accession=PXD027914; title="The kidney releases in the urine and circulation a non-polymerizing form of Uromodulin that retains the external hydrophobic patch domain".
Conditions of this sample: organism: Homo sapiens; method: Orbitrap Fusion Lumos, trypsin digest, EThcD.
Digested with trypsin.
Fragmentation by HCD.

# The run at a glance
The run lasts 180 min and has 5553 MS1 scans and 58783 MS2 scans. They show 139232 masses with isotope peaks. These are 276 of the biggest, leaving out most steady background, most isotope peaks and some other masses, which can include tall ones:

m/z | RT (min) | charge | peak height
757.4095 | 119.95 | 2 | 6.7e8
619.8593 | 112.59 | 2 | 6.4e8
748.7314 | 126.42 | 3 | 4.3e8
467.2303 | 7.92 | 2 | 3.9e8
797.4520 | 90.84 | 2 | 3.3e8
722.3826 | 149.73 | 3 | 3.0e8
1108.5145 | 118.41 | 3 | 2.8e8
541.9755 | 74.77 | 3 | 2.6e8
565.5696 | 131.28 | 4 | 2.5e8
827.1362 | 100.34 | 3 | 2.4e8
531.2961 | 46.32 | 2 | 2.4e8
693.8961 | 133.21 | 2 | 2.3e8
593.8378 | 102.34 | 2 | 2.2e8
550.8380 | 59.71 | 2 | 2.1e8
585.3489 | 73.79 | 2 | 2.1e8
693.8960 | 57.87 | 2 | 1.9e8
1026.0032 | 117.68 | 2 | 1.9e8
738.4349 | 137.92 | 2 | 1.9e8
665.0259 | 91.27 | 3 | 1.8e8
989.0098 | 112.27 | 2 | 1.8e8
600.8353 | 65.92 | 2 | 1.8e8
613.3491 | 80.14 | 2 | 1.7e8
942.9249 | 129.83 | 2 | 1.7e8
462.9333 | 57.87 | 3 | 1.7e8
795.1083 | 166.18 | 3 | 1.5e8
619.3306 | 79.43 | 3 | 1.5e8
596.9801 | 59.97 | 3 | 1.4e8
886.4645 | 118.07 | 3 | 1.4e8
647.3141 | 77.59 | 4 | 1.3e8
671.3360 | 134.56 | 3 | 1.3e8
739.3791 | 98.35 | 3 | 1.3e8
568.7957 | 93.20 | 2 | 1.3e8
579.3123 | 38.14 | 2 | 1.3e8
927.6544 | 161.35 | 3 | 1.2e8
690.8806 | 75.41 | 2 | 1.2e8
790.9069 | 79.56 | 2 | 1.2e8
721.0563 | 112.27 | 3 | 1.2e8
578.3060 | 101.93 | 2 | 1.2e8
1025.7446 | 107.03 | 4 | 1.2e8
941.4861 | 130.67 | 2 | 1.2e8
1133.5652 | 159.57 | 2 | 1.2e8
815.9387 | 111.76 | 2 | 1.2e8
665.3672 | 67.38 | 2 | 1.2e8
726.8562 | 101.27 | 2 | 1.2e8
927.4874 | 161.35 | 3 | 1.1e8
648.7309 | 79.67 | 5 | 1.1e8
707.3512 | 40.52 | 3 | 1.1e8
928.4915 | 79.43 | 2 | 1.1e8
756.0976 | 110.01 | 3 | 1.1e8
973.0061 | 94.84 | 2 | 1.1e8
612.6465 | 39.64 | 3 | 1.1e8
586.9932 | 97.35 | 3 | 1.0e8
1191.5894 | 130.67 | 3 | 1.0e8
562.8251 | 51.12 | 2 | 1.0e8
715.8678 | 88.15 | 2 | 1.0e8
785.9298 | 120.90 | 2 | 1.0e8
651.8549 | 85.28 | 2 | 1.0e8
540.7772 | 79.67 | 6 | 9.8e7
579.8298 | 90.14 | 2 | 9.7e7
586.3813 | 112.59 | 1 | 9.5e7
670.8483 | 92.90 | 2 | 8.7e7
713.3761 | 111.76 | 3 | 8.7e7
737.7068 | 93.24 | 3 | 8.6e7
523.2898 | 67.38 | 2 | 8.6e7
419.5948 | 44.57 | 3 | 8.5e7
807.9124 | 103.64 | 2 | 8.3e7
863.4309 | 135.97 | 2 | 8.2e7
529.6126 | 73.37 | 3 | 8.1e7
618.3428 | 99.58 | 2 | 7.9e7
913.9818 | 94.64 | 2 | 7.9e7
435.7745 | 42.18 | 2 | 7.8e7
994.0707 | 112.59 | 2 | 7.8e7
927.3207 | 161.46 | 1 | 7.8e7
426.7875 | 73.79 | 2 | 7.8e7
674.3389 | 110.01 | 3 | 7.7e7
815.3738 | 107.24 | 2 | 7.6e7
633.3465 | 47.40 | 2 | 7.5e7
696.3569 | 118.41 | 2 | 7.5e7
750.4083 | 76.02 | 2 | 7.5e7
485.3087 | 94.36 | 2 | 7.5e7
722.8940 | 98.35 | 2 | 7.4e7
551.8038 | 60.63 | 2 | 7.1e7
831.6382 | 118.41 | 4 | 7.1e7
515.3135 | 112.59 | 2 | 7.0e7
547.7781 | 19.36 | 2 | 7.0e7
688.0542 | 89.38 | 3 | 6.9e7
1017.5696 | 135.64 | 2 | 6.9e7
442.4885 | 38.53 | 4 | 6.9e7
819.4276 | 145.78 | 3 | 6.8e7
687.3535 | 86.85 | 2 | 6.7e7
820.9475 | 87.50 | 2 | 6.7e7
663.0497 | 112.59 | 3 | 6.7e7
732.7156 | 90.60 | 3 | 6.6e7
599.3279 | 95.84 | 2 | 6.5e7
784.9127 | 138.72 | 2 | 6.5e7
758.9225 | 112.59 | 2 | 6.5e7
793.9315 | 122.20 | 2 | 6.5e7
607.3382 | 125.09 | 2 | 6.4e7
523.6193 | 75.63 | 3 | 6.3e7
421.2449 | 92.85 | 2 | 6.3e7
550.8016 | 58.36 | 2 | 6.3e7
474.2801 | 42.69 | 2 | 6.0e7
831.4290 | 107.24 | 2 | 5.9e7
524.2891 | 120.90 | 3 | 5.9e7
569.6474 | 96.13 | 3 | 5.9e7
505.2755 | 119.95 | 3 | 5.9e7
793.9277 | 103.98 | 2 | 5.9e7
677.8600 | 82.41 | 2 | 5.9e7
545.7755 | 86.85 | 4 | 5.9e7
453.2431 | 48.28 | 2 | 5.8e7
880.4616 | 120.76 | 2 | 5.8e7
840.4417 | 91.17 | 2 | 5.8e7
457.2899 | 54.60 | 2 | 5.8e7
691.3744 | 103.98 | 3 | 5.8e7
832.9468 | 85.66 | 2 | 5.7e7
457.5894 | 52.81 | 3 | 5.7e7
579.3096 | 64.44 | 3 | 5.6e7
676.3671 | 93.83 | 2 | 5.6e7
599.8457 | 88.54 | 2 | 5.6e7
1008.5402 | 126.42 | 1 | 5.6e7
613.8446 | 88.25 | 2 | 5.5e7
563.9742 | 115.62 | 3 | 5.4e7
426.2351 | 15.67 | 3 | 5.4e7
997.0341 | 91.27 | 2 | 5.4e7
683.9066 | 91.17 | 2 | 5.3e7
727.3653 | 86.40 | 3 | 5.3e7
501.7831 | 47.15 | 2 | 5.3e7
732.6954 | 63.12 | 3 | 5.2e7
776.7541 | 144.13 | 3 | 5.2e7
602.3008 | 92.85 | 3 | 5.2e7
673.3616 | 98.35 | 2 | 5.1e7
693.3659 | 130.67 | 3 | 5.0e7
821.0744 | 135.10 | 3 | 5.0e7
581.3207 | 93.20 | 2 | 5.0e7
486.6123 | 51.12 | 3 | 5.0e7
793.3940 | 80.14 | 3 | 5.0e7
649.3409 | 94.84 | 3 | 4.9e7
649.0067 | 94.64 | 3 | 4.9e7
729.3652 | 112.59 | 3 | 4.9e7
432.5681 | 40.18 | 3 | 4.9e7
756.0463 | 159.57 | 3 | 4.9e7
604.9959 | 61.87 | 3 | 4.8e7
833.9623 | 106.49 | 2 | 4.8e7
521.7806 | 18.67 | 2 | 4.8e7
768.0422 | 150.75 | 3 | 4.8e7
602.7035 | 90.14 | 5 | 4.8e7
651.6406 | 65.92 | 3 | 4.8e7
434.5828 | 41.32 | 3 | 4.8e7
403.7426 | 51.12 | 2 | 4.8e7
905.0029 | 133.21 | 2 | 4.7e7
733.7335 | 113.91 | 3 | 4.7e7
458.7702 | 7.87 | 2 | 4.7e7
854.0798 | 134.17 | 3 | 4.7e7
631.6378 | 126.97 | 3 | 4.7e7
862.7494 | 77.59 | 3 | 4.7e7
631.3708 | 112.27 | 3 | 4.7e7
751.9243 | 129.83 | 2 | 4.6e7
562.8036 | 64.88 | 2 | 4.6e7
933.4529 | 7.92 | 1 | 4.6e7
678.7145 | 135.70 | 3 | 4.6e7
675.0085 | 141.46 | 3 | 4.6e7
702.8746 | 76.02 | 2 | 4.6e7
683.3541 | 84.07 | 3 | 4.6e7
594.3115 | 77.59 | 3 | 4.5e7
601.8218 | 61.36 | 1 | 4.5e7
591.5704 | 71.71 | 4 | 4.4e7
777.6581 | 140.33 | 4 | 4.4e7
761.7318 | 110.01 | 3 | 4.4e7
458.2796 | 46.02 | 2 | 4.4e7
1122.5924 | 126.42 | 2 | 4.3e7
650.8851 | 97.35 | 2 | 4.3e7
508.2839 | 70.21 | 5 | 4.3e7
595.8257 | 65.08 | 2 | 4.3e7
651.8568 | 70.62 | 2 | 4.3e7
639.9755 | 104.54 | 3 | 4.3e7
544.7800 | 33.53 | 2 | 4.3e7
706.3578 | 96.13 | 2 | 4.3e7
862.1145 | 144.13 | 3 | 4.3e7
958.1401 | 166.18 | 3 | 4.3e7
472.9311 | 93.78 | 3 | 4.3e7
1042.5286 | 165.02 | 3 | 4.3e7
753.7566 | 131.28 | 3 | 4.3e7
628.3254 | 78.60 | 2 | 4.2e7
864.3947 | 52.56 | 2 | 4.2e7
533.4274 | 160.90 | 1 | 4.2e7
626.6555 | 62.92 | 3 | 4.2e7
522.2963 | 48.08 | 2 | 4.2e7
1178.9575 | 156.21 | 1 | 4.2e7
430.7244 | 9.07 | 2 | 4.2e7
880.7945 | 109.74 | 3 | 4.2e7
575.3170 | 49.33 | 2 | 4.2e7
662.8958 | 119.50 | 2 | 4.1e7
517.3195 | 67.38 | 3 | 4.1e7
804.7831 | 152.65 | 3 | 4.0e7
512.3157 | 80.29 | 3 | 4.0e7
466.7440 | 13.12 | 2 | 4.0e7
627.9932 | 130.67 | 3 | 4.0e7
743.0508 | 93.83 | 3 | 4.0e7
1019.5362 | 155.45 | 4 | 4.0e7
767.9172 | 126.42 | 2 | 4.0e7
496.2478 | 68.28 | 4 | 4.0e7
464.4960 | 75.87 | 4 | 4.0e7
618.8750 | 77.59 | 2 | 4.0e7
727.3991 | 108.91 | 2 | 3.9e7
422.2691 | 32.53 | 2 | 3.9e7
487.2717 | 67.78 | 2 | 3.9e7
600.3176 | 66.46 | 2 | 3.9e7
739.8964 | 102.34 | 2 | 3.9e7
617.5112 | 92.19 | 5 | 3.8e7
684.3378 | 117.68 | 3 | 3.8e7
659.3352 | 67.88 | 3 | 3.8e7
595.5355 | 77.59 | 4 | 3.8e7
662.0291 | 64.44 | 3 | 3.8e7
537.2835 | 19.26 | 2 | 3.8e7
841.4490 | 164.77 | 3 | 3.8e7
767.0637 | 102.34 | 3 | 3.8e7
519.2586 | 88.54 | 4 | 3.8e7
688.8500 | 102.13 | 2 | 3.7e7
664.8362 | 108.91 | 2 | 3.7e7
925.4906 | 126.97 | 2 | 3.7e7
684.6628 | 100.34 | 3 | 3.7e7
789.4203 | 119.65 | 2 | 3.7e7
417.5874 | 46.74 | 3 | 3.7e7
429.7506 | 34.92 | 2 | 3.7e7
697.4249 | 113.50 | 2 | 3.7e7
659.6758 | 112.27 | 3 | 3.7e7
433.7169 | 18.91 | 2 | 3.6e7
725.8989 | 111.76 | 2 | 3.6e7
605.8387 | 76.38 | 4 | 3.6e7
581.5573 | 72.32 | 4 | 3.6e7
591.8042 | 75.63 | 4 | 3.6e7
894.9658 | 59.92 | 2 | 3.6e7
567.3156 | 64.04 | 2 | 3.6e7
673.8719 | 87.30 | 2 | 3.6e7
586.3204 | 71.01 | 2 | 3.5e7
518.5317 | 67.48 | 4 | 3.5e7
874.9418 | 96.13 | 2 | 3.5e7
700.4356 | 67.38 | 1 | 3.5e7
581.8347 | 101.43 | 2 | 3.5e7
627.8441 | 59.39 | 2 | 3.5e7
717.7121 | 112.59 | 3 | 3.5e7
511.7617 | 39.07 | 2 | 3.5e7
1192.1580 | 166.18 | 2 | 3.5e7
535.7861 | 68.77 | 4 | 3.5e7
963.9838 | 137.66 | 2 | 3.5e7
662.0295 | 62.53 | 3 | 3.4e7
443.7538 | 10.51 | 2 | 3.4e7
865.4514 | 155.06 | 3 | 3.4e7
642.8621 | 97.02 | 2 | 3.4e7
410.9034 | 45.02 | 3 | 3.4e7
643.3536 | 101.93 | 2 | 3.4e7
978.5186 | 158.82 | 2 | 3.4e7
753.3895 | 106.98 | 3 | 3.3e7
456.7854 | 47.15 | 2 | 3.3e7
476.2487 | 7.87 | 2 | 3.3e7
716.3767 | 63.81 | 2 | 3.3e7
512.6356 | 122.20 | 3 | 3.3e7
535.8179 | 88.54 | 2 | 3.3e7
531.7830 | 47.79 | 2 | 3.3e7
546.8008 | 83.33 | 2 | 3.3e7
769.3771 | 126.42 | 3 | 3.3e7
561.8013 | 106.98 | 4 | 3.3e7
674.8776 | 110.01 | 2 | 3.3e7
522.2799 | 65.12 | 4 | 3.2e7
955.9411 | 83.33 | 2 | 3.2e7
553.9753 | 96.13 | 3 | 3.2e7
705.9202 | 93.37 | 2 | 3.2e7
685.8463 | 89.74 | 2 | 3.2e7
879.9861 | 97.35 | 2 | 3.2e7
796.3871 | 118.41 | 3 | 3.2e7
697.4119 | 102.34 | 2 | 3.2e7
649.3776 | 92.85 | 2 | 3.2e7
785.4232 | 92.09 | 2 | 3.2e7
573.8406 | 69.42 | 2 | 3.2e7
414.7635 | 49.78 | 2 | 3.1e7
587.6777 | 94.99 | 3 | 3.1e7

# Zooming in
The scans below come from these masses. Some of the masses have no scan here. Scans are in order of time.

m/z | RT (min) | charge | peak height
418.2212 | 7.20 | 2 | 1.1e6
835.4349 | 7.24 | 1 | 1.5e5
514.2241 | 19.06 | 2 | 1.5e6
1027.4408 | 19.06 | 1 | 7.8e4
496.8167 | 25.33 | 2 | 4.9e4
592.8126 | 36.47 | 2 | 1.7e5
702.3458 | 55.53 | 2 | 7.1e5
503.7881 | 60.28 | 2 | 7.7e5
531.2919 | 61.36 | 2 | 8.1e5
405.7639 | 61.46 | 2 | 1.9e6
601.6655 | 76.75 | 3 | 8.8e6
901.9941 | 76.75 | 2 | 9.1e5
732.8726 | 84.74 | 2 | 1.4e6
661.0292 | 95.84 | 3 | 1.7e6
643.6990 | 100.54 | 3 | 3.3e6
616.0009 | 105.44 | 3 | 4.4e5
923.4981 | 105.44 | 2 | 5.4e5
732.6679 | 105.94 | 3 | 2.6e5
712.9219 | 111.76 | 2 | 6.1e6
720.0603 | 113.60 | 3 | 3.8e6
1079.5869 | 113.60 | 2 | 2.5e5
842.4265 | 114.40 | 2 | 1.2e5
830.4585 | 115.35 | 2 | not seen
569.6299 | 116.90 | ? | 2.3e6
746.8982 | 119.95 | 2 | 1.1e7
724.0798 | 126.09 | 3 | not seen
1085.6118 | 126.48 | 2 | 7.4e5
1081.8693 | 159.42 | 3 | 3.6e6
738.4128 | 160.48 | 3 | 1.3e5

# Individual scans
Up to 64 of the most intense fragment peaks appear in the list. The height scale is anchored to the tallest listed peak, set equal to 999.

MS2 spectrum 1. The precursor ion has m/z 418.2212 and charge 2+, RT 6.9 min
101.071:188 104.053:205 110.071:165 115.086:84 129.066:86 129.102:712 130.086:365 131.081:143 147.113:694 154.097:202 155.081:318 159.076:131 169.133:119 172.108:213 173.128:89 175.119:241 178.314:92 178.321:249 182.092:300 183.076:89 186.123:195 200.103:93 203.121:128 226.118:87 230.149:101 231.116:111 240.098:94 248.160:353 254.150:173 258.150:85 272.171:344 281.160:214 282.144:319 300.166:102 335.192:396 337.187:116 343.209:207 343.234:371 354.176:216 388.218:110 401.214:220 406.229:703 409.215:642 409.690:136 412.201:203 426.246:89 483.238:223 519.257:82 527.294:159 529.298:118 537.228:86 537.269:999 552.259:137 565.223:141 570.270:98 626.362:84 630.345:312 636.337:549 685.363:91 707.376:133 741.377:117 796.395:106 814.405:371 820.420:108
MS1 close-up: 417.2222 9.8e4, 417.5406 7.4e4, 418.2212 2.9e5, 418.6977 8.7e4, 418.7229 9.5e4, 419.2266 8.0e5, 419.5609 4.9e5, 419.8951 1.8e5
Assigned peaks: 101.071 (a1) | 104.053 (Imm-M) | 129.102 (y1-H2O) | 130.086 (y1-NH3) | 131.081 (int AS-CO) | 147.113 (y1) | 159.076 (int AS) | 172.108 (a2) | 182.092 (b2-H2O) | 183.076 (b2-NH3) | 200.103 (b2) | 203.121 (int VM-CO) | 230.149 (y2-H2O) | 231.116 (int VM) | 248.160 (y2) | 281.160 (b3-H2O) | 282.144 (b3-NH3) | 335.192 (y3) | 388.218 (y4-H2O) | 406.229 (y4) | 409.215 (prec-H2O²⁺) | 412.201 (b4-H2O) | 483.238 (b5-H2O) | 519.257 (y5-H2O) | 537.269 (y5) | 570.270 (b6-H2O) | 636.337 (y6) | 707.376 (y7)
Interpretation: QAVMASTK, 0.99

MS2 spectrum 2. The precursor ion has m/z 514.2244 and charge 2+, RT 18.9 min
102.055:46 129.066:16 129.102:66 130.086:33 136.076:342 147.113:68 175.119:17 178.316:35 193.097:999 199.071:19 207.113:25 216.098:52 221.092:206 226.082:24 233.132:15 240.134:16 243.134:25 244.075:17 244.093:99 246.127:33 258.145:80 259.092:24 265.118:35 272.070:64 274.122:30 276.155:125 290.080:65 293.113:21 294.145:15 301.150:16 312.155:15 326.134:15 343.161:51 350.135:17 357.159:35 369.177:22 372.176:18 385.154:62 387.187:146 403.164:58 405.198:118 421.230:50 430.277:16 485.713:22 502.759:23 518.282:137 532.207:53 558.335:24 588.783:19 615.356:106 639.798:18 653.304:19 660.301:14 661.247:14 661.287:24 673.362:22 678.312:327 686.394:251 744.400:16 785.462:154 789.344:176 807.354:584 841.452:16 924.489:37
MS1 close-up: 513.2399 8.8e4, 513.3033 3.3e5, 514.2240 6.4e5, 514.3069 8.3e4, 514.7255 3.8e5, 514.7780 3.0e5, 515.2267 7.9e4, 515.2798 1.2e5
Assigned peaks: 102.055 (Imm-E) | 129.102 (y1-H2O) | 130.086 (y1-NH3) | 136.076 (Imm-Y) | 147.113 (y1) | 193.097 (a2) | 221.092 (b2) | 243.134 (int IE) | 246.127 (int C[+57.0215]I-CO) | 258.145 (y2-H2O) | 259.092 (int EE) | 265.118 (int YE-CO) | 272.070 (int EC[+57.0215]-H2O) | 274.122 (int C[+57.0215]I) | 276.155 (y2) | 290.080 (int EC[+57.0215]) | 293.113 (int YE) | 350.135 (b3) | 372.176 (int IEE) | 385.154 (int EC[+57.0215]I-H2O) | 387.187 (y3-H2O) | 403.164 (int EC[+57.0215]I) | 405.198 (y3) | 485.713 (y7²⁺) | 518.282 (y4) | 532.207 (int EC[+57.0215]IE) | 660.301 (y5-H2O) | 661.287 (y5-NH3) | 678.312 (y5) | 789.344 (y6-H2O) | 807.354 (y6)
Interpretation: GYEC[+57.0215]IEEK, 0.99
Likely also present: NEVAGQALAR [z=2] - 175.119 (y1) | 244.093 (b2) | 343.161 (b3) | 430.277 (y4) | 558.335 (y5) | 615.356 (y6) | 686.394 (y7) | 785.462 (y8)

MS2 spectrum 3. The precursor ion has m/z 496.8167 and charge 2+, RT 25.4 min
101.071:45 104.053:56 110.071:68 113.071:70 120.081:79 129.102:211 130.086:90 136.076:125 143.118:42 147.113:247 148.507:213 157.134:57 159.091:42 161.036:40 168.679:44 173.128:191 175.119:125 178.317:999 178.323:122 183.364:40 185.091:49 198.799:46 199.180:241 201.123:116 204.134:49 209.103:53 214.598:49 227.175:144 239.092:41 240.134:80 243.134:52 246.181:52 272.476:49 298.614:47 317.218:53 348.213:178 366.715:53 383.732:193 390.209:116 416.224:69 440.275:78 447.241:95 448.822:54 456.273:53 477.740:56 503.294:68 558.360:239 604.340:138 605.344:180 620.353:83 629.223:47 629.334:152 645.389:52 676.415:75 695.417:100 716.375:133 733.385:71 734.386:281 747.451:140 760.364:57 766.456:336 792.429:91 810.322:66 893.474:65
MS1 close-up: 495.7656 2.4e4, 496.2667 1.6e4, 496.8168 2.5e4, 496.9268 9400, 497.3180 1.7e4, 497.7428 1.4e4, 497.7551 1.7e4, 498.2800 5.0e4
Assigned peaks: 110.071 (Imm-H) | 129.102 (y1-H2O) | 130.086 (y1-NH3) | 147.113 (y1) | 199.180 (a2) | 227.175 (b2) | 246.181 (y2) | 317.218 (y3) | 348.213 (y7²⁺) | 383.732 (y8²⁺) | 440.275 (y9²⁺) | 558.360 (y6) | 676.415 (b7) | 695.417 (y7) | 747.451 (b8) | 766.456 (y8)
Interpretation: LIAHGLAAVK, 0.99

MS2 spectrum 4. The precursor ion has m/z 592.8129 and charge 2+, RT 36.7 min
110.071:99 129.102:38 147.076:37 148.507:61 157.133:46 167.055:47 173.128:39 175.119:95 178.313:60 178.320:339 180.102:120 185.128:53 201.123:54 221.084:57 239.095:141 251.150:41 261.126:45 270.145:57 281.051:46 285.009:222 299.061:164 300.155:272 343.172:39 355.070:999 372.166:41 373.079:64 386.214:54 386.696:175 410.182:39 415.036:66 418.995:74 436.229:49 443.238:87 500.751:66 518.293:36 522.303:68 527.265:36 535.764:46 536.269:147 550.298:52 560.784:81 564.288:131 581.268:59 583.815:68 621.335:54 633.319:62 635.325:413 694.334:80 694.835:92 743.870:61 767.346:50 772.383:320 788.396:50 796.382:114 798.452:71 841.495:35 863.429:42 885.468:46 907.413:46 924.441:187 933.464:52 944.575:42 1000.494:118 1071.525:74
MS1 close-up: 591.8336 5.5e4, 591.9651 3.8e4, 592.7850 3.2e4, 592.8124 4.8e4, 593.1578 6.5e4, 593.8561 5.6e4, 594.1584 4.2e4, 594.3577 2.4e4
Assigned peaks: 110.071 (Imm-H) | 157.133 (a2) | 175.119 (y1) | 185.128 (b2) | 300.155 (b3) | 386.696 (y6²⁺) | 436.229 (y3) | 443.238 (y7²⁺) | 500.751 (y8²⁺) | 522.303 (a5) | 527.265 (y9-H2O²⁺) | 536.269 (y9²⁺) | 550.298 (b5) | 564.288 (y4) | 621.335 (b6) | 635.325 (y5) | 772.383 (y6) | 885.468 (y7) | 1000.494 (y8) | 1071.525 (y9)
Interpretation: LADLHAQFNR, 0.99

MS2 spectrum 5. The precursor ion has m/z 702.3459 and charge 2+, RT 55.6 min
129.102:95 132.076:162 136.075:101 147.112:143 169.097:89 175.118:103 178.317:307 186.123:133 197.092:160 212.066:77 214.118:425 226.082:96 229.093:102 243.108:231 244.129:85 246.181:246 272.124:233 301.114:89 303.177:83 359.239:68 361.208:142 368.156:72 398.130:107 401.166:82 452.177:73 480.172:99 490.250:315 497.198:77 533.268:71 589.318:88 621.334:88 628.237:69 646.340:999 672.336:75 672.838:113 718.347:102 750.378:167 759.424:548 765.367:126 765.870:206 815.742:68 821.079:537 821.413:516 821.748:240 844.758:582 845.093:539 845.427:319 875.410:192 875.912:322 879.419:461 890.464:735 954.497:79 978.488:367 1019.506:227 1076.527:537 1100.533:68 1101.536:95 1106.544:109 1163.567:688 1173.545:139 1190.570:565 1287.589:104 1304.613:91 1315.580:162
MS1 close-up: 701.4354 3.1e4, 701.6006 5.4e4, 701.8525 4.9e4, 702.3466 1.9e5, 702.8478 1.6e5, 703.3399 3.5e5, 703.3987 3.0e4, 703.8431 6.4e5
Assigned peaks: 129.102 (y1-H2O) | 147.112 (y1) | 186.123 (a2) | 197.092 (b2-NH3) | 214.118 (b2) | 229.093 (int NN) | 246.181 (y2) | 301.114 (int NGE) | 361.208 (y3) | 368.156 (b4-NH3) | 401.166 (int GVED) | 490.250 (y4) | 497.198 (b5-NH3) | 589.318 (y5) | 628.237 (b6-NH3) | 646.340 (y6) | 759.424 (y7) | 890.464 (y8) | 1019.506 (y9) | 1076.527 (y10) | 1173.545 (y11-NH3) | 1190.570 (y11) | 1287.589 (y12-NH3) | 1304.613 (y12)
Interpretation: VNNGEMLGVEDVK, 0.99
Likely also present: NQGQVEEFDAIR [z=2] - 175.118 (y1) | 243.108 (b2) | 359.239 (y3) | 621.334 (y5) | 750.378 (y6) | 879.419 (y7) | 978.488 (y8) | 1106.544 (y9) | 1163.567 (y10)

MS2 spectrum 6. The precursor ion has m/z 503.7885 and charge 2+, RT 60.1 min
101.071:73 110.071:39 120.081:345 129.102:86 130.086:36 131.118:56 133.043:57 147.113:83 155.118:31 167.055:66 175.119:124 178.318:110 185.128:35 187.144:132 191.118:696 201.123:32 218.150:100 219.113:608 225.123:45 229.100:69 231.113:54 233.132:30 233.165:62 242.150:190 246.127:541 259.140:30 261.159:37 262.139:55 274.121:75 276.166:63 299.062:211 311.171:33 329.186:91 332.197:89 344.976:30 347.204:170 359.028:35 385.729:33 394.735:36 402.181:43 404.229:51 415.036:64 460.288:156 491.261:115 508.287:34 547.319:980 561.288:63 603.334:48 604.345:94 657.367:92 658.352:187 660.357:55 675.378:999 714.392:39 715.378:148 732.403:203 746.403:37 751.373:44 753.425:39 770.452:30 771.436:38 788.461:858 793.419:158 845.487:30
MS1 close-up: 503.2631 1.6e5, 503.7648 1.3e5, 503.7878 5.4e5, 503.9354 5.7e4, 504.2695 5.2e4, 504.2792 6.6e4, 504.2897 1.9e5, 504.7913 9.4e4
Assigned peaks: 101.071 (Imm-Q) | 120.081 (Imm-F) | 175.119 (y1) | 185.128 (int LA) | 191.118 (a2) | 201.123 (int SL) | 219.113 (b2) | 233.165 (int FL-CO) | 242.150 (int LQ) | 259.140 (y2-NH3) | 261.159 (int FL) | 276.166 (y2) | 329.186 (y6-H2O²⁺) | 332.197 (b3) | 347.204 (y3) | 385.729 (y7-H2O²⁺) | 394.735 (y7²⁺) | 460.288 (y4) | 547.319 (y5) | 657.367 (y6-H2O) | 658.352 (y6-NH3) | 675.378 (y6) | 770.452 (y7-H2O) | 771.436 (y7-NH3) | 788.461 (y7)
Interpretation: AFLQSLATR, 0.99

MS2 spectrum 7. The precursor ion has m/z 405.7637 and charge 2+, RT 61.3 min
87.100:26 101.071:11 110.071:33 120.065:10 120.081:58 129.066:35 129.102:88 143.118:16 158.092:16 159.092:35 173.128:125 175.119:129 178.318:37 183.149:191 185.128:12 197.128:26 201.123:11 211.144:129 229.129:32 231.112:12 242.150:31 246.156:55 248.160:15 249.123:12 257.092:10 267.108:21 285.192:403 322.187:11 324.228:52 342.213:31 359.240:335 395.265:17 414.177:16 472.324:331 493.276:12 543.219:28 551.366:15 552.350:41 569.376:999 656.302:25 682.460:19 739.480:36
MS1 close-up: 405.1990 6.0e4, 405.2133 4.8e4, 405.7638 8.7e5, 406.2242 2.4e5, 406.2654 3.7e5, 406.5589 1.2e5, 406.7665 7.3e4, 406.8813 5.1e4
Assigned peaks: 101.071 (a2) | 129.066 (b2) | 158.092 (y1-NH3) | 175.119 (y1) | 183.149 (int LP-CO) | 185.128 (int LA) | 211.144 (int LP) | 229.129 (y2-NH3) | 242.150 (b3) | 246.156 (y2) | 285.192 (y5²⁺) | 324.228 (int LPL) | 342.213 (y3-NH3) | 359.240 (y3) | 395.265 (int PLLA) | 472.324 (y4) | 552.350 (y5-NH3) | 569.376 (y5) | 682.460 (y6) | 739.480 (y7)
Interpretation: AGLPLLAR, 0.99

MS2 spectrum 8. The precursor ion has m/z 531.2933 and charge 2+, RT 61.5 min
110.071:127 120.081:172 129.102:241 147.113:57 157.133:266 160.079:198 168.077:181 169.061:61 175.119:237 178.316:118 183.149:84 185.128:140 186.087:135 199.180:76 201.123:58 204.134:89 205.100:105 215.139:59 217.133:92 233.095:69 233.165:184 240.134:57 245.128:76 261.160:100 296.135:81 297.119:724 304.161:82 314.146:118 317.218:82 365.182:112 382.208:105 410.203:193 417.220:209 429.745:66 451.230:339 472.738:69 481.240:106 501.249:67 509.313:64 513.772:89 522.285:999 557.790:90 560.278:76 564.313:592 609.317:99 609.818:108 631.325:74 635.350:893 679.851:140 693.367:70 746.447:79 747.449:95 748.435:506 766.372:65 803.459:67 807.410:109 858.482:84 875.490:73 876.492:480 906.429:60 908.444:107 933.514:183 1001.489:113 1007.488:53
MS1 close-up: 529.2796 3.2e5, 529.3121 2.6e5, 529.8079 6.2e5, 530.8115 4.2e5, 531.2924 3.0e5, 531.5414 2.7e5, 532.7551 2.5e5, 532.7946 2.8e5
Assigned peaks: 120.081 (Imm-F) | 157.133 (int LA-CO) | 168.077 (b2-H2O) | 169.061 (b2-NH3) | 175.119 (y1) | 185.128 (int LA) | 186.087 (b2) | 233.165 (int LF-CO) | 261.160 (int LF) | 296.135 (b3-H2O) | 297.119 (b3-NH3) | 304.161 (y2) | 314.146 (b3) | 410.203 (b4-NH3) | 429.745 (y7-H2O²⁺) | 451.230 (y3) | 481.240 (b5-NH3) | 522.285 (prec-H2O²⁺) | 564.313 (y4) | 635.350 (y5) | 748.435 (y6) | 858.482 (y7-H2O) | 876.492 (y7) | 933.514 (y8)
Interpretation: QGQLALFER, 0.99

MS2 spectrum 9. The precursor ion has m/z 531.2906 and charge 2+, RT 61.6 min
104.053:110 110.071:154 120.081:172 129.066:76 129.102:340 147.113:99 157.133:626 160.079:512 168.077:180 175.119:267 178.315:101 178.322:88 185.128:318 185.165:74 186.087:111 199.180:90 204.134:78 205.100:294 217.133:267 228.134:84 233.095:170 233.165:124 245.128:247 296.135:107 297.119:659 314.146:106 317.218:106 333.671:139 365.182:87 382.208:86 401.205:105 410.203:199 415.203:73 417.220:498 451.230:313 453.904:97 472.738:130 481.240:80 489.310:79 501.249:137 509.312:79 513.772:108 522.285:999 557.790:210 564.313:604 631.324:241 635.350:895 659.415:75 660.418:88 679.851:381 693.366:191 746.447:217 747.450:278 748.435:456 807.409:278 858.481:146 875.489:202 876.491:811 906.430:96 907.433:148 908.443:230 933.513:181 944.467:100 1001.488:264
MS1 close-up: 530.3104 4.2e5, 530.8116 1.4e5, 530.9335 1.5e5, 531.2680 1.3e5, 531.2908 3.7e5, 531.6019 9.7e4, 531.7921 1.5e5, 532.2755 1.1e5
The same precursor as scan 8 and at about the same time. Recurring here: scan 8's b3, y1, y3, y4, y5, y6, y7 and y8.
Assigned peaks: 120.081 (Imm-F) | 157.133 (int LA-CO) | 168.077 (b2-H2O) | 175.119 (y1) | 185.128 (int LA) | 186.087 (b2) | 296.135 (b3-H2O) | 297.119 (b3-NH3) | 314.146 (b3) | 410.203 (b4-NH3) | 451.230 (y3) | 481.240 (b5-NH3) | 522.285 (prec-H2O²⁺) | 564.313 (y4) | 635.350 (y5) | 748.435 (y6) | 858.481 (y7-H2O) | 876.491 (y7) | 933.513 (y8)
Interpretation: QGQLALFER, 0.99

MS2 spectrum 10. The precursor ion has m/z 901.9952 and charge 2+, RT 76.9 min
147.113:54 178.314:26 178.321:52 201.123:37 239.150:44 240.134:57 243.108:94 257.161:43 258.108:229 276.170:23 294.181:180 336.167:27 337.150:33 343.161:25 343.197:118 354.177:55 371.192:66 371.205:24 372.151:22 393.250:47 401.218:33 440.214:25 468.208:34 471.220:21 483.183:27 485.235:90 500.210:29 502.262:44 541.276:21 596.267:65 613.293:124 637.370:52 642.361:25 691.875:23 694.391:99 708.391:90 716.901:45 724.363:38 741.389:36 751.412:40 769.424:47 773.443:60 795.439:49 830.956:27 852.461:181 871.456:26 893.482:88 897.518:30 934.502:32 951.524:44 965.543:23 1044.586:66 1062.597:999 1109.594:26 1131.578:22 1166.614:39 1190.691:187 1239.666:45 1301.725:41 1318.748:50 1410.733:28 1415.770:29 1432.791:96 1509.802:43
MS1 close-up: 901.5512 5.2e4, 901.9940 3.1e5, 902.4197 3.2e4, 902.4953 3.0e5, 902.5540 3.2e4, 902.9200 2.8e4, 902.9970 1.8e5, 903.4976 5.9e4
Assigned peaks: 147.113 (y1) | 243.108 (int NQ) | 257.161 (int QK) | 258.108 (b3) | 276.170 (y2-H2O) | 294.181 (y2) | 343.161 (int DIN) | 343.197 (a4) | 371.192 (b4) | 371.205 (int NQK) | 393.250 (y3) | 401.218 (int GPFV) | 468.208 (b5-NH3) | 471.220 (int DINQ) | 485.235 (b5) | 596.267 (b6-NH3) | 613.293 (b6) | 637.370 (y5) | 694.391 (y6) | 708.391 (y13-NH3²⁺) | 716.901 (y13²⁺) | 724.363 (b7-NH3) | 741.389 (b7) | 773.443 (y14²⁺) | 795.439 (y7) | 830.956 (y15²⁺) | 852.461 (y8) | 893.482 (prec-NH3²⁺) | 934.502 (b9-NH3) | 951.524 (b9) | 965.543 (y9) | 1044.586 (y10-H2O) | 1062.597 (y10) | 1109.594 (b11) | 1166.614 (b12) | 1190.691 (y11) | 1301.725 (y12-NH3) | 1318.748 (y12) | 1410.733 (b14) | 1415.770 (y13-NH3) | 1432.791 (y13) | 1509.802 (b15)
Interpretation: AADINQKPIGTGPFVFK, 0.90 or AADLNQKPIGTGPFVFK, 0.10
These differ only by I and L, which have the same mass.

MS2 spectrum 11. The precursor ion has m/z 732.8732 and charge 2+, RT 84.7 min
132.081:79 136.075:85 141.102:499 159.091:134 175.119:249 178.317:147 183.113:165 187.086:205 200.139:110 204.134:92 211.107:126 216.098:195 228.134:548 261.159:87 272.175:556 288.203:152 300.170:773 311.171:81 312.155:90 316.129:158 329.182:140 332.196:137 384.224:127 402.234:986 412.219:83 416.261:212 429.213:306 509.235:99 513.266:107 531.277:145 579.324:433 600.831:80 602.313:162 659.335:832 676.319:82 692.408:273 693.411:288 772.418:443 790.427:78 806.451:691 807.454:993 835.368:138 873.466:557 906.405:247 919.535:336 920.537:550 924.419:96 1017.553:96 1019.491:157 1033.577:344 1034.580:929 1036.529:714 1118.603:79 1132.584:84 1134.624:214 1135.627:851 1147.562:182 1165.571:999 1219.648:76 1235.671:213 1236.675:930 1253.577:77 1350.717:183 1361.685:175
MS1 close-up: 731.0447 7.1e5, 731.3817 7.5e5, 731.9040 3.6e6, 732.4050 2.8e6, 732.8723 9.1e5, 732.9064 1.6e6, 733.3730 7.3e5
Assigned peaks: 136.075 (Imm-Y) | 159.091 (Imm-W) | 204.134 (y2) | 272.175 (a2) | 300.170 (b2) | 384.224 (y4-H2O) | 402.234 (y4) | 429.213 (b3) | 513.266 (y5-H2O) | 531.277 (y5) | 602.313 (y6) | 659.335 (y7) | 772.418 (y8) | 873.466 (y9) | 1036.529 (y10) | 1147.562 (y11-H2O) | 1165.571 (y11)
Interpretation: LWEYTLGAEPTGK, 0.99
Likely also present: INTTNLNLYQLR [z=2] - 175.119 (y1) | 228.134 (b2) | 288.203 (y2) | 329.182 (b3) | 416.261 (y3) | 579.324 (y4) | 692.408 (y5) | 806.451 (y6) | 919.535 (y7) | 1033.577 (y8) | 1134.624 (y9) | 1235.671 (y10)

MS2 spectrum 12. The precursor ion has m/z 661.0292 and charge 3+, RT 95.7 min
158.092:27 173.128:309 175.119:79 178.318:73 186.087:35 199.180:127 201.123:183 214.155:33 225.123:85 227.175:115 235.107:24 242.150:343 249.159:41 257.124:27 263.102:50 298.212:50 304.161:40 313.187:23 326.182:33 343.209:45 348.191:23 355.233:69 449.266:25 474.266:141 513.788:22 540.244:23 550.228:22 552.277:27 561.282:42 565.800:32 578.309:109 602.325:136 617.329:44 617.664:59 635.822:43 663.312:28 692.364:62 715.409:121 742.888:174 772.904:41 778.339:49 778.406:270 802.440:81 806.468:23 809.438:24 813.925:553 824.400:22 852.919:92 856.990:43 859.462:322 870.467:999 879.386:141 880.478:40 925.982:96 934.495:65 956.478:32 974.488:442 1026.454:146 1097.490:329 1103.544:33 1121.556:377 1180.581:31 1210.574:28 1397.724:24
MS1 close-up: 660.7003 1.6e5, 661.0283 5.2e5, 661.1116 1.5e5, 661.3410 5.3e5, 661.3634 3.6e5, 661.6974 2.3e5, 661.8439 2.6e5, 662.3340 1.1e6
Assigned peaks: 158.092 (y1-NH3) | 175.119 (y1) | 214.155 (a2) | 225.123 (b2-NH3) | 242.150 (b2) | 313.187 (int QLA) | 326.182 (y3-NH3) | 343.209 (y3) | 355.233 (b3) | 449.266 (y8²⁺) | 513.788 (y9²⁺) | 578.309 (y10²⁺) | 635.822 (y11²⁺) | 692.364 (y12²⁺) | 742.888 (y13²⁺) | 778.406 (y14²⁺) | 809.438 (b8-NH3) | 813.925 (y15²⁺) | 859.462 (b16-H2O²⁺) | 870.467 (y16²⁺) | 925.982 (y17-NH3²⁺) | 934.495 (y17²⁺)
Interpretation: IQLAATLDEEGRELVPAR, 0.99
Likely also present: SLFDGSLQGIER [z=2] - 201.123 (b2) | 304.161 (y2) | 348.191 (b3) | 474.266 (y4) | 602.325 (y5) | 715.409 (y6) | 802.440 (y7) | 974.488 (y9) | 1121.556 (y10)

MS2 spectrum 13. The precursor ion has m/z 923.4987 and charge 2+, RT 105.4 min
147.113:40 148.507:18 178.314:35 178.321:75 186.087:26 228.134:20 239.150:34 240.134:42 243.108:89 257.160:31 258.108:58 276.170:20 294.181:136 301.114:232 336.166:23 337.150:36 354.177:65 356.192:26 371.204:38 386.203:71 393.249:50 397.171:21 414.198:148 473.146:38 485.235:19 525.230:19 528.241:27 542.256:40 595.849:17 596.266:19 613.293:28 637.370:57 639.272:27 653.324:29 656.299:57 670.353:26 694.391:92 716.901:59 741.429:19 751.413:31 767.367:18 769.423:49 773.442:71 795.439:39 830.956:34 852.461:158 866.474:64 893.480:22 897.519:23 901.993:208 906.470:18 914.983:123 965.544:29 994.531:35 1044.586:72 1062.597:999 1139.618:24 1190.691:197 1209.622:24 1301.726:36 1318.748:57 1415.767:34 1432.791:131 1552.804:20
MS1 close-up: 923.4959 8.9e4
Compared with scan 10, this peptide measures about 43.01 Da heavier. Shared peaks include scan 10's y9, y10, y11, y12, y13, y13²⁺, y14²⁺ and y15²⁺. Shifted by that mass: scan 10's b3 to 301.114, b4 to 414.198, b5 to 528.241, b6 to 656.299, b9 to 994.531.
Assigned peaks: 147.113 (y1) | 186.087 (b2) | 228.134 (int IN) | 243.108 (int NQ) | 257.160 (int QK) | 276.170 (y2-H2O) | 294.181 (y2) | 301.114 (b3) | 356.192 (int INQ) | 371.204 (int NQK) | 386.203 (a4) | 393.249 (y3) | 414.198 (b4) | 528.241 (b5) | 595.849 (y11²⁺) | 637.370 (y5) | 639.272 (b6-NH3) | 656.299 (b6) | 694.391 (y6) | 716.901 (y13²⁺) | 767.367 (b7-NH3) | 773.442 (y14²⁺) | 795.439 (y7) | 830.956 (y15²⁺) | 852.461 (y8) | 866.474 (y16²⁺) | 914.983 (prec-NH3²⁺) | 965.544 (y9) | 994.531 (b9) | 1044.586 (y10-H2O) | 1062.597 (y10) | 1190.691 (y11) | 1209.622 (b12) | 1301.726 (y12-NH3) | 1318.748 (y12) | 1415.767 (y13-NH3) | 1432.791 (y13) | 1552.804 (b15)
Interpretation: [+43.0058]-AADINQKPIGTGPFVFK, 0.85

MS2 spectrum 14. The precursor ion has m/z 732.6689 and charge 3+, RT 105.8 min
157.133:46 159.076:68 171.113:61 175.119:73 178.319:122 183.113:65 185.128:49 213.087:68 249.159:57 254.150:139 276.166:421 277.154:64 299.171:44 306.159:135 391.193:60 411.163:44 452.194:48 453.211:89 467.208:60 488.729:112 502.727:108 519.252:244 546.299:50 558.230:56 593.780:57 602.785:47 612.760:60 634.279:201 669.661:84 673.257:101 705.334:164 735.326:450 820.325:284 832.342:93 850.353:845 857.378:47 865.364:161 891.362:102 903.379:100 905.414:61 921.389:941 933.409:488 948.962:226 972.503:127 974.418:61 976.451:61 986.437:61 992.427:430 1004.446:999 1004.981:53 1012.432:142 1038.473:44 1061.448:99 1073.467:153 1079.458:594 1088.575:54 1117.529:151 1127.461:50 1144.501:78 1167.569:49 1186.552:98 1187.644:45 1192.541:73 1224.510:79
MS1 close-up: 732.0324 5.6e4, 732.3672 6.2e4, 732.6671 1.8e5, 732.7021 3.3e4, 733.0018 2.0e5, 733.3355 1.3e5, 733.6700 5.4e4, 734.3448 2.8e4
Assigned peaks: 157.133 (int LA-CO) | 159.076 (int SA) | 175.119 (y1) | 185.128 (int LA) | 276.166 (y2) | 391.193 (y3) | 411.163 (b4) | 452.194 (y8-H2O²⁺) | 467.208 (b8²⁺) | 502.727 (b9²⁺) | 519.252 (y4) | 558.230 (b5) | 593.780 (b11-H2O²⁺) | 602.785 (b11²⁺) | 634.279 (y5) | 673.257 (b6) | 735.326 (y6) | 820.325 (b7) | 832.342 (y7-H2O) | 850.353 (y7) | 903.379 (y8-H2O) | 905.414 (a8) | 921.389 (y8) | 933.409 (b8) | 974.418 (y9-H2O) | 976.451 (a9) | 986.437 (b9-H2O) | 992.427 (y9) | 1004.446 (b9) | 1061.448 (y10-H2O) | 1079.458 (y10) | 1117.529 (b10) | 1186.552 (b11-H2O) | 1192.541 (y11)
Interpretation: GDTHFDFLALSAADTDQDTR, 0.99

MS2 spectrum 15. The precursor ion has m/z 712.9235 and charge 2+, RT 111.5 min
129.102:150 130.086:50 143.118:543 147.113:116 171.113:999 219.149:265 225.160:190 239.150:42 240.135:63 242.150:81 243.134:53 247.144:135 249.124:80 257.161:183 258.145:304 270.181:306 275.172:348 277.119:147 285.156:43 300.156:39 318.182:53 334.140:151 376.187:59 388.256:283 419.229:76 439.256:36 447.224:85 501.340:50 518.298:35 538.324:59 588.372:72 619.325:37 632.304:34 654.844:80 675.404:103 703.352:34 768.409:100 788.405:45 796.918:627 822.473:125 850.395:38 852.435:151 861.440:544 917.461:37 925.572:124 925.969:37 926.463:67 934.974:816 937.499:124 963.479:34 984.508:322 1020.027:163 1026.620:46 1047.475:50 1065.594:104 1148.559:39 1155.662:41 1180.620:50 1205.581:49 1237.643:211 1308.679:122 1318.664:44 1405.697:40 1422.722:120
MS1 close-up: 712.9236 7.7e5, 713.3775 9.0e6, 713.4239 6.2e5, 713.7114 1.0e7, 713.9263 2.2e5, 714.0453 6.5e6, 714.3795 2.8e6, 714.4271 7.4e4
Assigned peaks: 129.102 (a2) | 257.161 (y2-H2O) | 258.145 (y2-NH3) | 270.181 (b3) | 275.172 (y2) | 388.256 (y3) | 675.404 (y12-H2O²⁺) | 925.572 (y8) | 1026.620 (y9) | 1155.662 (y10)
Interpretation: GVIETPVELVIKQ, 0.35 or GVIETPVELVLKQ, 0.35
These differ only by I and L, which have the same mass.

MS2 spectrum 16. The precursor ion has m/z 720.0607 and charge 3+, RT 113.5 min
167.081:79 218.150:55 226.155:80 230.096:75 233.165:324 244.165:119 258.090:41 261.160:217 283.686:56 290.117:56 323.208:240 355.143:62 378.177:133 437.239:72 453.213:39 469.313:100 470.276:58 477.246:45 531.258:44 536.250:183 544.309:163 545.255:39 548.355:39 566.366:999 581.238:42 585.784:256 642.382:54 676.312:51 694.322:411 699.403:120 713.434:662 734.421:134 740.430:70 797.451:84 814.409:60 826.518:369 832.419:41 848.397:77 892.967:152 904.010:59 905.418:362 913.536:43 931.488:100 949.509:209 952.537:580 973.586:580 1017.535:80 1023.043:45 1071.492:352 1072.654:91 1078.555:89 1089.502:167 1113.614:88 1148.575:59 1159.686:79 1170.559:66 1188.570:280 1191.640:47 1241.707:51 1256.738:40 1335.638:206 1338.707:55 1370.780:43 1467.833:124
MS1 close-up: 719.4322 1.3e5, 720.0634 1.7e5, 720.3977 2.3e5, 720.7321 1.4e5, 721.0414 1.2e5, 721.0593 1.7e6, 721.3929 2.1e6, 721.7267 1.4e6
Assigned peaks: 218.150 (y2) | 233.165 (a2) | 261.160 (b2) | 642.382 (y6) | 699.403 (y7) | 892.967 (y17²⁺) | 913.536 (y9) | 949.509 (y18²⁺) | 1023.043 (y19²⁺) | 1113.614 (y11) | 1241.707 (y12)
Interpretation: LFLGEEEVKAETLGPVLDAK, 0.90

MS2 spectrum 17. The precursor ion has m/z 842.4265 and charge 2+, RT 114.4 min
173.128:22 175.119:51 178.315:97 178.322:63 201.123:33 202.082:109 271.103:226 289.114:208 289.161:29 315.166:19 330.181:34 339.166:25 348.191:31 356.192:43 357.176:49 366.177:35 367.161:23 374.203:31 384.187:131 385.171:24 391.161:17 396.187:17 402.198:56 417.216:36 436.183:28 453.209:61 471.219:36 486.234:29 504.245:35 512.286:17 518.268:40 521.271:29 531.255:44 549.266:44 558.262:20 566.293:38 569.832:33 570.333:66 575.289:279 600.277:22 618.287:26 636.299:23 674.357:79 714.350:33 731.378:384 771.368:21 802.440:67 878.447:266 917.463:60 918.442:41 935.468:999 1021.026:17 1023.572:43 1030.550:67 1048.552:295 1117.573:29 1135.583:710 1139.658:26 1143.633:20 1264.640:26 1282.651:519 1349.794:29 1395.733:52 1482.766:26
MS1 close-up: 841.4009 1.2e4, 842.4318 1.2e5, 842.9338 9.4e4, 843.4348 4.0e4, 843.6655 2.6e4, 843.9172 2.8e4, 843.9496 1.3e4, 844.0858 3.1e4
Assigned peaks: 173.128 (int SL-CO) | 175.119 (y1) | 201.123 (int SL) | 202.082 (b2) | 271.103 (b3-H2O) | 289.114 (b3) | 289.161 (y2) | 315.166 (int NSL) | 330.181 (int SLF-H2O) | 348.191 (int SLF) | 374.203 (a4) | 384.187 (b4-H2O) | 385.171 (b4-NH3) | 402.198 (b4) | 417.216 (y3) | 518.268 (y4) | 521.271 (a5) | 531.255 (b5-H2O) | 549.266 (b5) | 558.262 (y5-NH3) | 575.289 (y5) | 618.287 (b6-H2O) | 636.299 (b6) | 674.357 (y6) | 714.350 (y7-NH3) | 731.378 (y7) | 878.447 (y8) | 917.463 (y9-H2O) | 918.442 (y9-NH3) | 935.468 (y9) | 1030.550 (y10-H2O) | 1048.552 (y10) | 1117.573 (y11-H2O) | 1135.583 (y11) | 1264.640 (y12-H2O) | 1282.651 (y12) | 1395.733 (y13) | 1482.766 (y14)
Interpretation: SNSLFSLGFGVGTQNR, 0.99

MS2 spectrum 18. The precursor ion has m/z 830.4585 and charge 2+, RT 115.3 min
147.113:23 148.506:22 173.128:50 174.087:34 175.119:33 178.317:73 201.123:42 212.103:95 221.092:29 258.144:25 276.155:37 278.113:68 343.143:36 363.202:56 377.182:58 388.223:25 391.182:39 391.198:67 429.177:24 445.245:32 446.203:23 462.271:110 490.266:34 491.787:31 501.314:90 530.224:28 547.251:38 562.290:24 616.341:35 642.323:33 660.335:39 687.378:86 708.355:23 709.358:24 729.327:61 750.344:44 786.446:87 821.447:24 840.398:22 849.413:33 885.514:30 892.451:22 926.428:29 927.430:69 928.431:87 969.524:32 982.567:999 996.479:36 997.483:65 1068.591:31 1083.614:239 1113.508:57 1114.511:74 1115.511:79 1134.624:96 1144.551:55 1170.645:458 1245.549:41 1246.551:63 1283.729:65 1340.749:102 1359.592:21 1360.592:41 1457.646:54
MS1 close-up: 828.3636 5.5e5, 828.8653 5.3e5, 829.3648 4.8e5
Assigned peaks: 173.128 (int LS-CO) | 175.119 (y1) | 201.123 (int LS) | 221.092 (int GY) | 258.144 (int GLS) | 278.113 (int GYG) | 377.182 (b4) | 391.198 (int GYGL) | 462.271 (a5) | 490.266 (b5) | 491.787 (y9²⁺) | 501.314 (y4) | 616.341 (y5) | 660.335 (b7-H2O) | 687.378 (y6) | 786.446 (y7) | 821.447 (prec-H2O²⁺) | 885.514 (y8) | 982.567 (y9) | 1083.614 (y10) | 1170.645 (y11) | 1283.729 (y12) | 1340.749 (y13)
Interpretation: VGYGLSTPVVADVLNR, 0.99

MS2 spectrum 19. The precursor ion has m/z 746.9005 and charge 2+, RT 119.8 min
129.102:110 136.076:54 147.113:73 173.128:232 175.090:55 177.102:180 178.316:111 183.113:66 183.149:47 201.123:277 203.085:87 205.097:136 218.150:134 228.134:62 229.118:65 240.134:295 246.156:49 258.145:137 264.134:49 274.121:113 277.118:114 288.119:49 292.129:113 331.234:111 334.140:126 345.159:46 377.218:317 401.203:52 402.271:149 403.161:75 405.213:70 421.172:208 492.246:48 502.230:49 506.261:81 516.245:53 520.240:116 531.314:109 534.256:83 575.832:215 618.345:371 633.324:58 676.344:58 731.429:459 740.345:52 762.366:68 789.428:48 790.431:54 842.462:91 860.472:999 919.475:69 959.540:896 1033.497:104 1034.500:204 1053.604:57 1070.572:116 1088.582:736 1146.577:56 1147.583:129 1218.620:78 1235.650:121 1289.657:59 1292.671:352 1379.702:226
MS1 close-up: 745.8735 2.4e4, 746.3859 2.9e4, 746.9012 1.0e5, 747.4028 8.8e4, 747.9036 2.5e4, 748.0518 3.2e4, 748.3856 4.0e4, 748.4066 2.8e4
Assigned peaks: 129.102 (y1-H2O) | 147.113 (y1) | 173.128 (a2) | 177.102 (int GF-CO) | 183.113 (b2-H2O) | 201.123 (b2) | 205.097 (int GF) | 218.150 (y2) | 229.118 (int EV) | 240.134 (b3-H2O) | 258.145 (b3) | 277.118 (int FE) | 288.119 (int SEA) | 292.129 (int SGF) | 331.234 (y3) | 334.140 (int GFE) | 377.218 (a4) | 401.203 (int LSEA) | 402.271 (y4) | 405.213 (b4) | 421.172 (int SGFE) | 506.261 (a5) | 516.245 (b5-H2O) | 531.314 (y5) | 534.256 (b5) | 618.345 (y6) | 633.324 (b6) | 731.429 (y7) | 762.366 (b7) | 842.462 (y8-H2O) | 860.472 (y8) | 959.540 (y9) | 1070.572 (y10-H2O) | 1088.582 (y10) | 1218.620 (y11-NH3) | 1235.650 (y11) | 1292.671 (y12) | 1379.702 (y13)
Interpretation: LSGFEVELSEALAK, 0.99

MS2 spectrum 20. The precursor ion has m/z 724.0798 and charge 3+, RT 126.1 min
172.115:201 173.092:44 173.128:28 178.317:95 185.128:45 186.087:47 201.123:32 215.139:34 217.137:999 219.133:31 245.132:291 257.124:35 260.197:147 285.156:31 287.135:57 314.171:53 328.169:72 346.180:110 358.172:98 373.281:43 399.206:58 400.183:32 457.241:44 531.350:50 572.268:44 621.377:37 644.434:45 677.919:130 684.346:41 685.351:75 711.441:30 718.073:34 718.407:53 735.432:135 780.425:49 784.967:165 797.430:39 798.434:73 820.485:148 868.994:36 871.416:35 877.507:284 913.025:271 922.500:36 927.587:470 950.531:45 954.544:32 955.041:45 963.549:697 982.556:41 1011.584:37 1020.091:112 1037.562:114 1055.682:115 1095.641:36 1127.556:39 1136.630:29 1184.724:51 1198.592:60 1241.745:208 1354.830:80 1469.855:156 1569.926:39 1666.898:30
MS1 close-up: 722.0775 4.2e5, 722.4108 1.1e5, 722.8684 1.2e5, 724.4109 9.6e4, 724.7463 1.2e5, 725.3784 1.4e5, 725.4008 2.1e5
Assigned peaks: 173.092 (int TA) | 173.128 (int LS-CO) | 185.128 (int AI) | 186.087 (int AN) | 201.123 (int LS) | 215.139 (int LT) | 217.137 (a2) | 245.132 (b2) | 257.124 (int ANA) | 260.197 (y2) | 285.156 (int NAV) | 287.135 (int TAN) | 328.169 (b3-H2O) | 346.180 (b3) | 358.172 (int TANA) | 373.281 (y3) | 399.206 (b4-H2O) | 400.183 (int NAVD) | 531.350 (y5) | 621.377 (y12²⁺) | 644.434 (y6) | 677.919 (y13²⁺) | 718.073 (prec-H2O³⁺) | 718.407 (prec-NH3³⁺) | 735.432 (y14²⁺) | 784.967 (y15²⁺) | 820.485 (y16²⁺) | 868.994 (y17-NH3²⁺) | 877.507 (y17²⁺) | 913.025 (y18²⁺) | 927.587 (y9) | 954.544 (y19-H2O²⁺) | 955.041 (y19-NH3²⁺) | 963.549 (y19²⁺) | 1011.584 (y20-NH3²⁺) | 1020.091 (y20²⁺) | 1055.682 (y10) | 1184.724 (y11) | 1241.745 (y12) | 1354.830 (y13) | 1469.855 (y14)
Interpretation: MLTANAVDLGEKPSVLSAILK, 0.99

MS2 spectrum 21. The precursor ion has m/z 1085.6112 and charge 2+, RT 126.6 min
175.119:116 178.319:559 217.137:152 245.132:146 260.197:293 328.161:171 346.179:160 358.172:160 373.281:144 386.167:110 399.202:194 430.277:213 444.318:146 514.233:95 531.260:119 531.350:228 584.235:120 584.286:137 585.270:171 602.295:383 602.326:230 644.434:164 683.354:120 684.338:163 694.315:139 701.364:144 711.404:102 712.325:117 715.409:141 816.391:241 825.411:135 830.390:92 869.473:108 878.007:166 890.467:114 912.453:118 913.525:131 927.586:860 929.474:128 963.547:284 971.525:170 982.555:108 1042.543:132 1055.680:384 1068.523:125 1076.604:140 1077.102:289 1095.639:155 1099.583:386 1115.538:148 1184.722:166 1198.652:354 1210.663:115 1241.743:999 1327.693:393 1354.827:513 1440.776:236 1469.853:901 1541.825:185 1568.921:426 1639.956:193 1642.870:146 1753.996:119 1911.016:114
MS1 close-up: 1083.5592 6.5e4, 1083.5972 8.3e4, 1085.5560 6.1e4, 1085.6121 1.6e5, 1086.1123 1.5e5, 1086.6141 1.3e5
Same neutral mass as scan 20, in a different charge state and at about the same time. Shared peaks include scan 20's y6, y9, y10, y11, y12, y13, y14 and y19²⁺.
Assigned peaks: 217.137 (a2) | 245.132 (b2) | 260.197 (y2) | 346.179 (b3) | 358.172 (int TANA) | 373.281 (y3) | 399.202 (b4-H2O) | 444.318 (y4) | 514.233 (b5-NH3) | 531.260 (b5) | 531.350 (y5) | 584.286 (b6-H2O) | 585.270 (b6-NH3) | 602.295 (b6) | 644.434 (y6) | 683.354 (b7-H2O) | 684.338 (b7-NH3) | 701.364 (b7) | 816.391 (b8) | 890.467 (b18-H2O²⁺) | 912.453 (b9-NH3) | 927.586 (y9) | 929.474 (b9) | 963.547 (y19²⁺) | 1055.680 (y10) | 1076.604 (prec-H2O²⁺) | 1077.102 (prec-NH3²⁺) | 1115.538 (b11) | 1184.722 (y11) | 1241.743 (y12) | 1354.827 (y13) | 1469.853 (y14) | 1568.921 (y15) | 1639.956 (y16) | 1753.996 (y17) | 1911.016 (b19)
Interpretation: MLTANAVDLGEKPSVLSAILK, 0.99

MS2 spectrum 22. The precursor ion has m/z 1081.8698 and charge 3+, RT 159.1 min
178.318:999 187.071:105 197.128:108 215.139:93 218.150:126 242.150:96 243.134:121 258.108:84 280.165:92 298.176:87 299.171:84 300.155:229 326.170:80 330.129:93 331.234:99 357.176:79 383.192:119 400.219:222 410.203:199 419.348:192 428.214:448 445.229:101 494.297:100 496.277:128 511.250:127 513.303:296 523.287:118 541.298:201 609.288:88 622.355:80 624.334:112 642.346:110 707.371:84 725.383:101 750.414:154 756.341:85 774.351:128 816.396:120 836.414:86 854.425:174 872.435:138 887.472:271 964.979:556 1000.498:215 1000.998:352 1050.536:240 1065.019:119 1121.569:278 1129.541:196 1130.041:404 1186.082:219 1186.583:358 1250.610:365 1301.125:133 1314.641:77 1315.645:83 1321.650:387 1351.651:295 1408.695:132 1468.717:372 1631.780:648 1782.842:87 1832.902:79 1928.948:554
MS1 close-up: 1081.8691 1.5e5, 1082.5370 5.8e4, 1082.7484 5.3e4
Assigned peaks: 187.071 (int GE) | 197.128 (int IT-H2O) | 215.139 (int IT) | 218.150 (y2) | 242.150 (b3) | 243.134 (int EI) | 280.165 (int PTV-H2O) | 298.176 (int PTV) | 299.171 (b4) | 300.155 (int LGE) | 330.129 (int EEA) | 331.234 (y3) | 357.176 (int GLGE) | 400.219 (a5) | 410.203 (b5-H2O) | 428.214 (b5) | 445.229 (int EITT) | 494.297 (y4) | 511.250 (int TVYF) | 513.303 (a6) | 523.287 (b6-H2O) | 541.298 (b6) | 622.355 (y5) | 624.334 (b7-H2O) | 642.346 (b7) | 725.383 (b8-H2O) | 750.414 (y6) | 816.396 (y13²⁺) | 854.425 (b9-H2O) | 872.435 (b9) | 887.472 (y7) | 964.979 (y16²⁺) | 1000.498 (y17²⁺) | 1000.998 (y17²⁺ iso1) | 1050.536 (y8) | 1065.019 (y18²⁺) | 1121.569 (y9) | 1129.541 (y19²⁺) | 1130.041 (y19²⁺ iso1) | 1186.082 (y20²⁺) | 1186.583 (y20²⁺ iso1) | 1250.610 (y10) | 1301.125 (y22²⁺) | 1314.641 (b13) | 1315.645 (b13 iso1) | 1321.650 (y11) | 1351.651 (y23²⁺) | 1468.717 (y12) | 1631.780 (y13) | 1928.948 (y16)
Interpretation: AGLGEITTEIEEAPTVYFAEAYHQQYLAK via the M+1 peak, 0.90

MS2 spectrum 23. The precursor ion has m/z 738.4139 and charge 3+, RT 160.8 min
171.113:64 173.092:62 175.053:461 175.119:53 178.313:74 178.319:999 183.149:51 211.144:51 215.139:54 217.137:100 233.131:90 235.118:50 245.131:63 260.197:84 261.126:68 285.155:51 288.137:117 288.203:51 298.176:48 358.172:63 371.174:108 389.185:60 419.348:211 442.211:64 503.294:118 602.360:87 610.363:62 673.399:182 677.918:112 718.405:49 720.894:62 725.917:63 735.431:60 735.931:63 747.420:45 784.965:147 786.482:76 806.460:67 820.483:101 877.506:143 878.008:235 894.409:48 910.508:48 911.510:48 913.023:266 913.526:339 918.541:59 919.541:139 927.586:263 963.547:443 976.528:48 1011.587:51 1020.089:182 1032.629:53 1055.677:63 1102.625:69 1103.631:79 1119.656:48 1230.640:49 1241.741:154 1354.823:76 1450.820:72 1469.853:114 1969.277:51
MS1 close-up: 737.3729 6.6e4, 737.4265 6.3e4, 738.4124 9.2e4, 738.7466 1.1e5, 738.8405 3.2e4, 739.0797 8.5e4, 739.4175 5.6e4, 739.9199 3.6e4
Compared with scan 20, this peptide measures about 43.00 Da heavier. Shared peaks include scan 20's y14, y14²⁺, y15²⁺, y16²⁺, y17²⁺, y18²⁺, y19²⁺ and y20²⁺. Moved by the same mass: scan 20's b2 to 288.137, b3 to 389.185.
Assigned peaks: 171.113 (int AV) | 173.092 (int TA) | 175.053 (b1) | 215.139 (int LT) | 260.197 (y2) | 285.155 (int NAV) | 288.137 (b2) | 358.172 (int TANA) | 371.174 (b3-H2O) | 389.185 (b3) | 442.211 (b4-H2O) | 677.918 (y13²⁺) | 735.431 (y14²⁺) | 735.931 (y14²⁺ iso1) | 784.965 (y15²⁺) | 820.483 (y16²⁺) | 877.506 (y17²⁺) | 878.008 (y17²⁺ iso1) | 913.023 (y18²⁺) | 913.526 (y18²⁺ iso1) | 927.586 (y9) | 963.547 (y19²⁺) | 1020.089 (y20²⁺) | 1055.677 (y10) | 1241.741 (y12) | 1354.823 (y13) | 1469.853 (y14)
Interpretation: [+43.0058]-MLTANAVDLGEKPSVLSAILK, 0.90

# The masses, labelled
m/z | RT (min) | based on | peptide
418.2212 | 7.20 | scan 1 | QAVMASTK
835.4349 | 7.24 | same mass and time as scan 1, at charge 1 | QAVMASTK
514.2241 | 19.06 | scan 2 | GYEC[+57.0215]IEEK
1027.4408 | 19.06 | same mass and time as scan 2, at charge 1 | GYEC[+57.0215]IEEK
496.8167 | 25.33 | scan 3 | LIAHGLAAVK
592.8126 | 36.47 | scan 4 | LADLHAQFNR
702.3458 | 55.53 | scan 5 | VNNGEMLGVEDVK
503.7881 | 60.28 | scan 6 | AFLQSLATR
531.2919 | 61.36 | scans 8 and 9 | QGQLALFER
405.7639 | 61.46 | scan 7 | AGLPLLAR
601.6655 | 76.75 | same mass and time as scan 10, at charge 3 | AADINQKPIGTGPFVFK
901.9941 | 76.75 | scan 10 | AADINQKPIGTGPFVFK
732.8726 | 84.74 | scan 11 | LWEYTLGAEPTGK
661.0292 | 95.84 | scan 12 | IQLAATLDEEGRELVPAR
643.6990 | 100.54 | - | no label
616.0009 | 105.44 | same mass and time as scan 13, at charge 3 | [+43.0058]-AADINQKPIGTGPFVFK
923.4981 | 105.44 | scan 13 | [+43.0058]-AADINQKPIGTGPFVFK
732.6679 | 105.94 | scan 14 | GDTHFDFLALSAADTDQDTR
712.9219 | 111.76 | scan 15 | GVIETPVELVIKQ (only a guess)
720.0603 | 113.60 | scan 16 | LFLGEEEVKAETLGPVLDAK
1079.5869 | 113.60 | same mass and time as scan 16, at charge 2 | LFLGEEEVKAETLGPVLDAK
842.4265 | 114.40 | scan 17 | SNSLFSLGFGVGTQNR
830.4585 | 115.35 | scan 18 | VGYGLSTPVVADVLNR
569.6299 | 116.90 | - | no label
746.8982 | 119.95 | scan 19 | LSGFEVELSEALAK
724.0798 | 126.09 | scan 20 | MLTANAVDLGEKPSVLSAILK
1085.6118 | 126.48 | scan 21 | MLTANAVDLGEKPSVLSAILK
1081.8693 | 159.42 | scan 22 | AGLGEITTEIEEAPTVYFAEAYHQQYLAK via the M+1 peak
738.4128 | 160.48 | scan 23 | [+43.0058]-MLTANAVDLGEKPSVLSAILK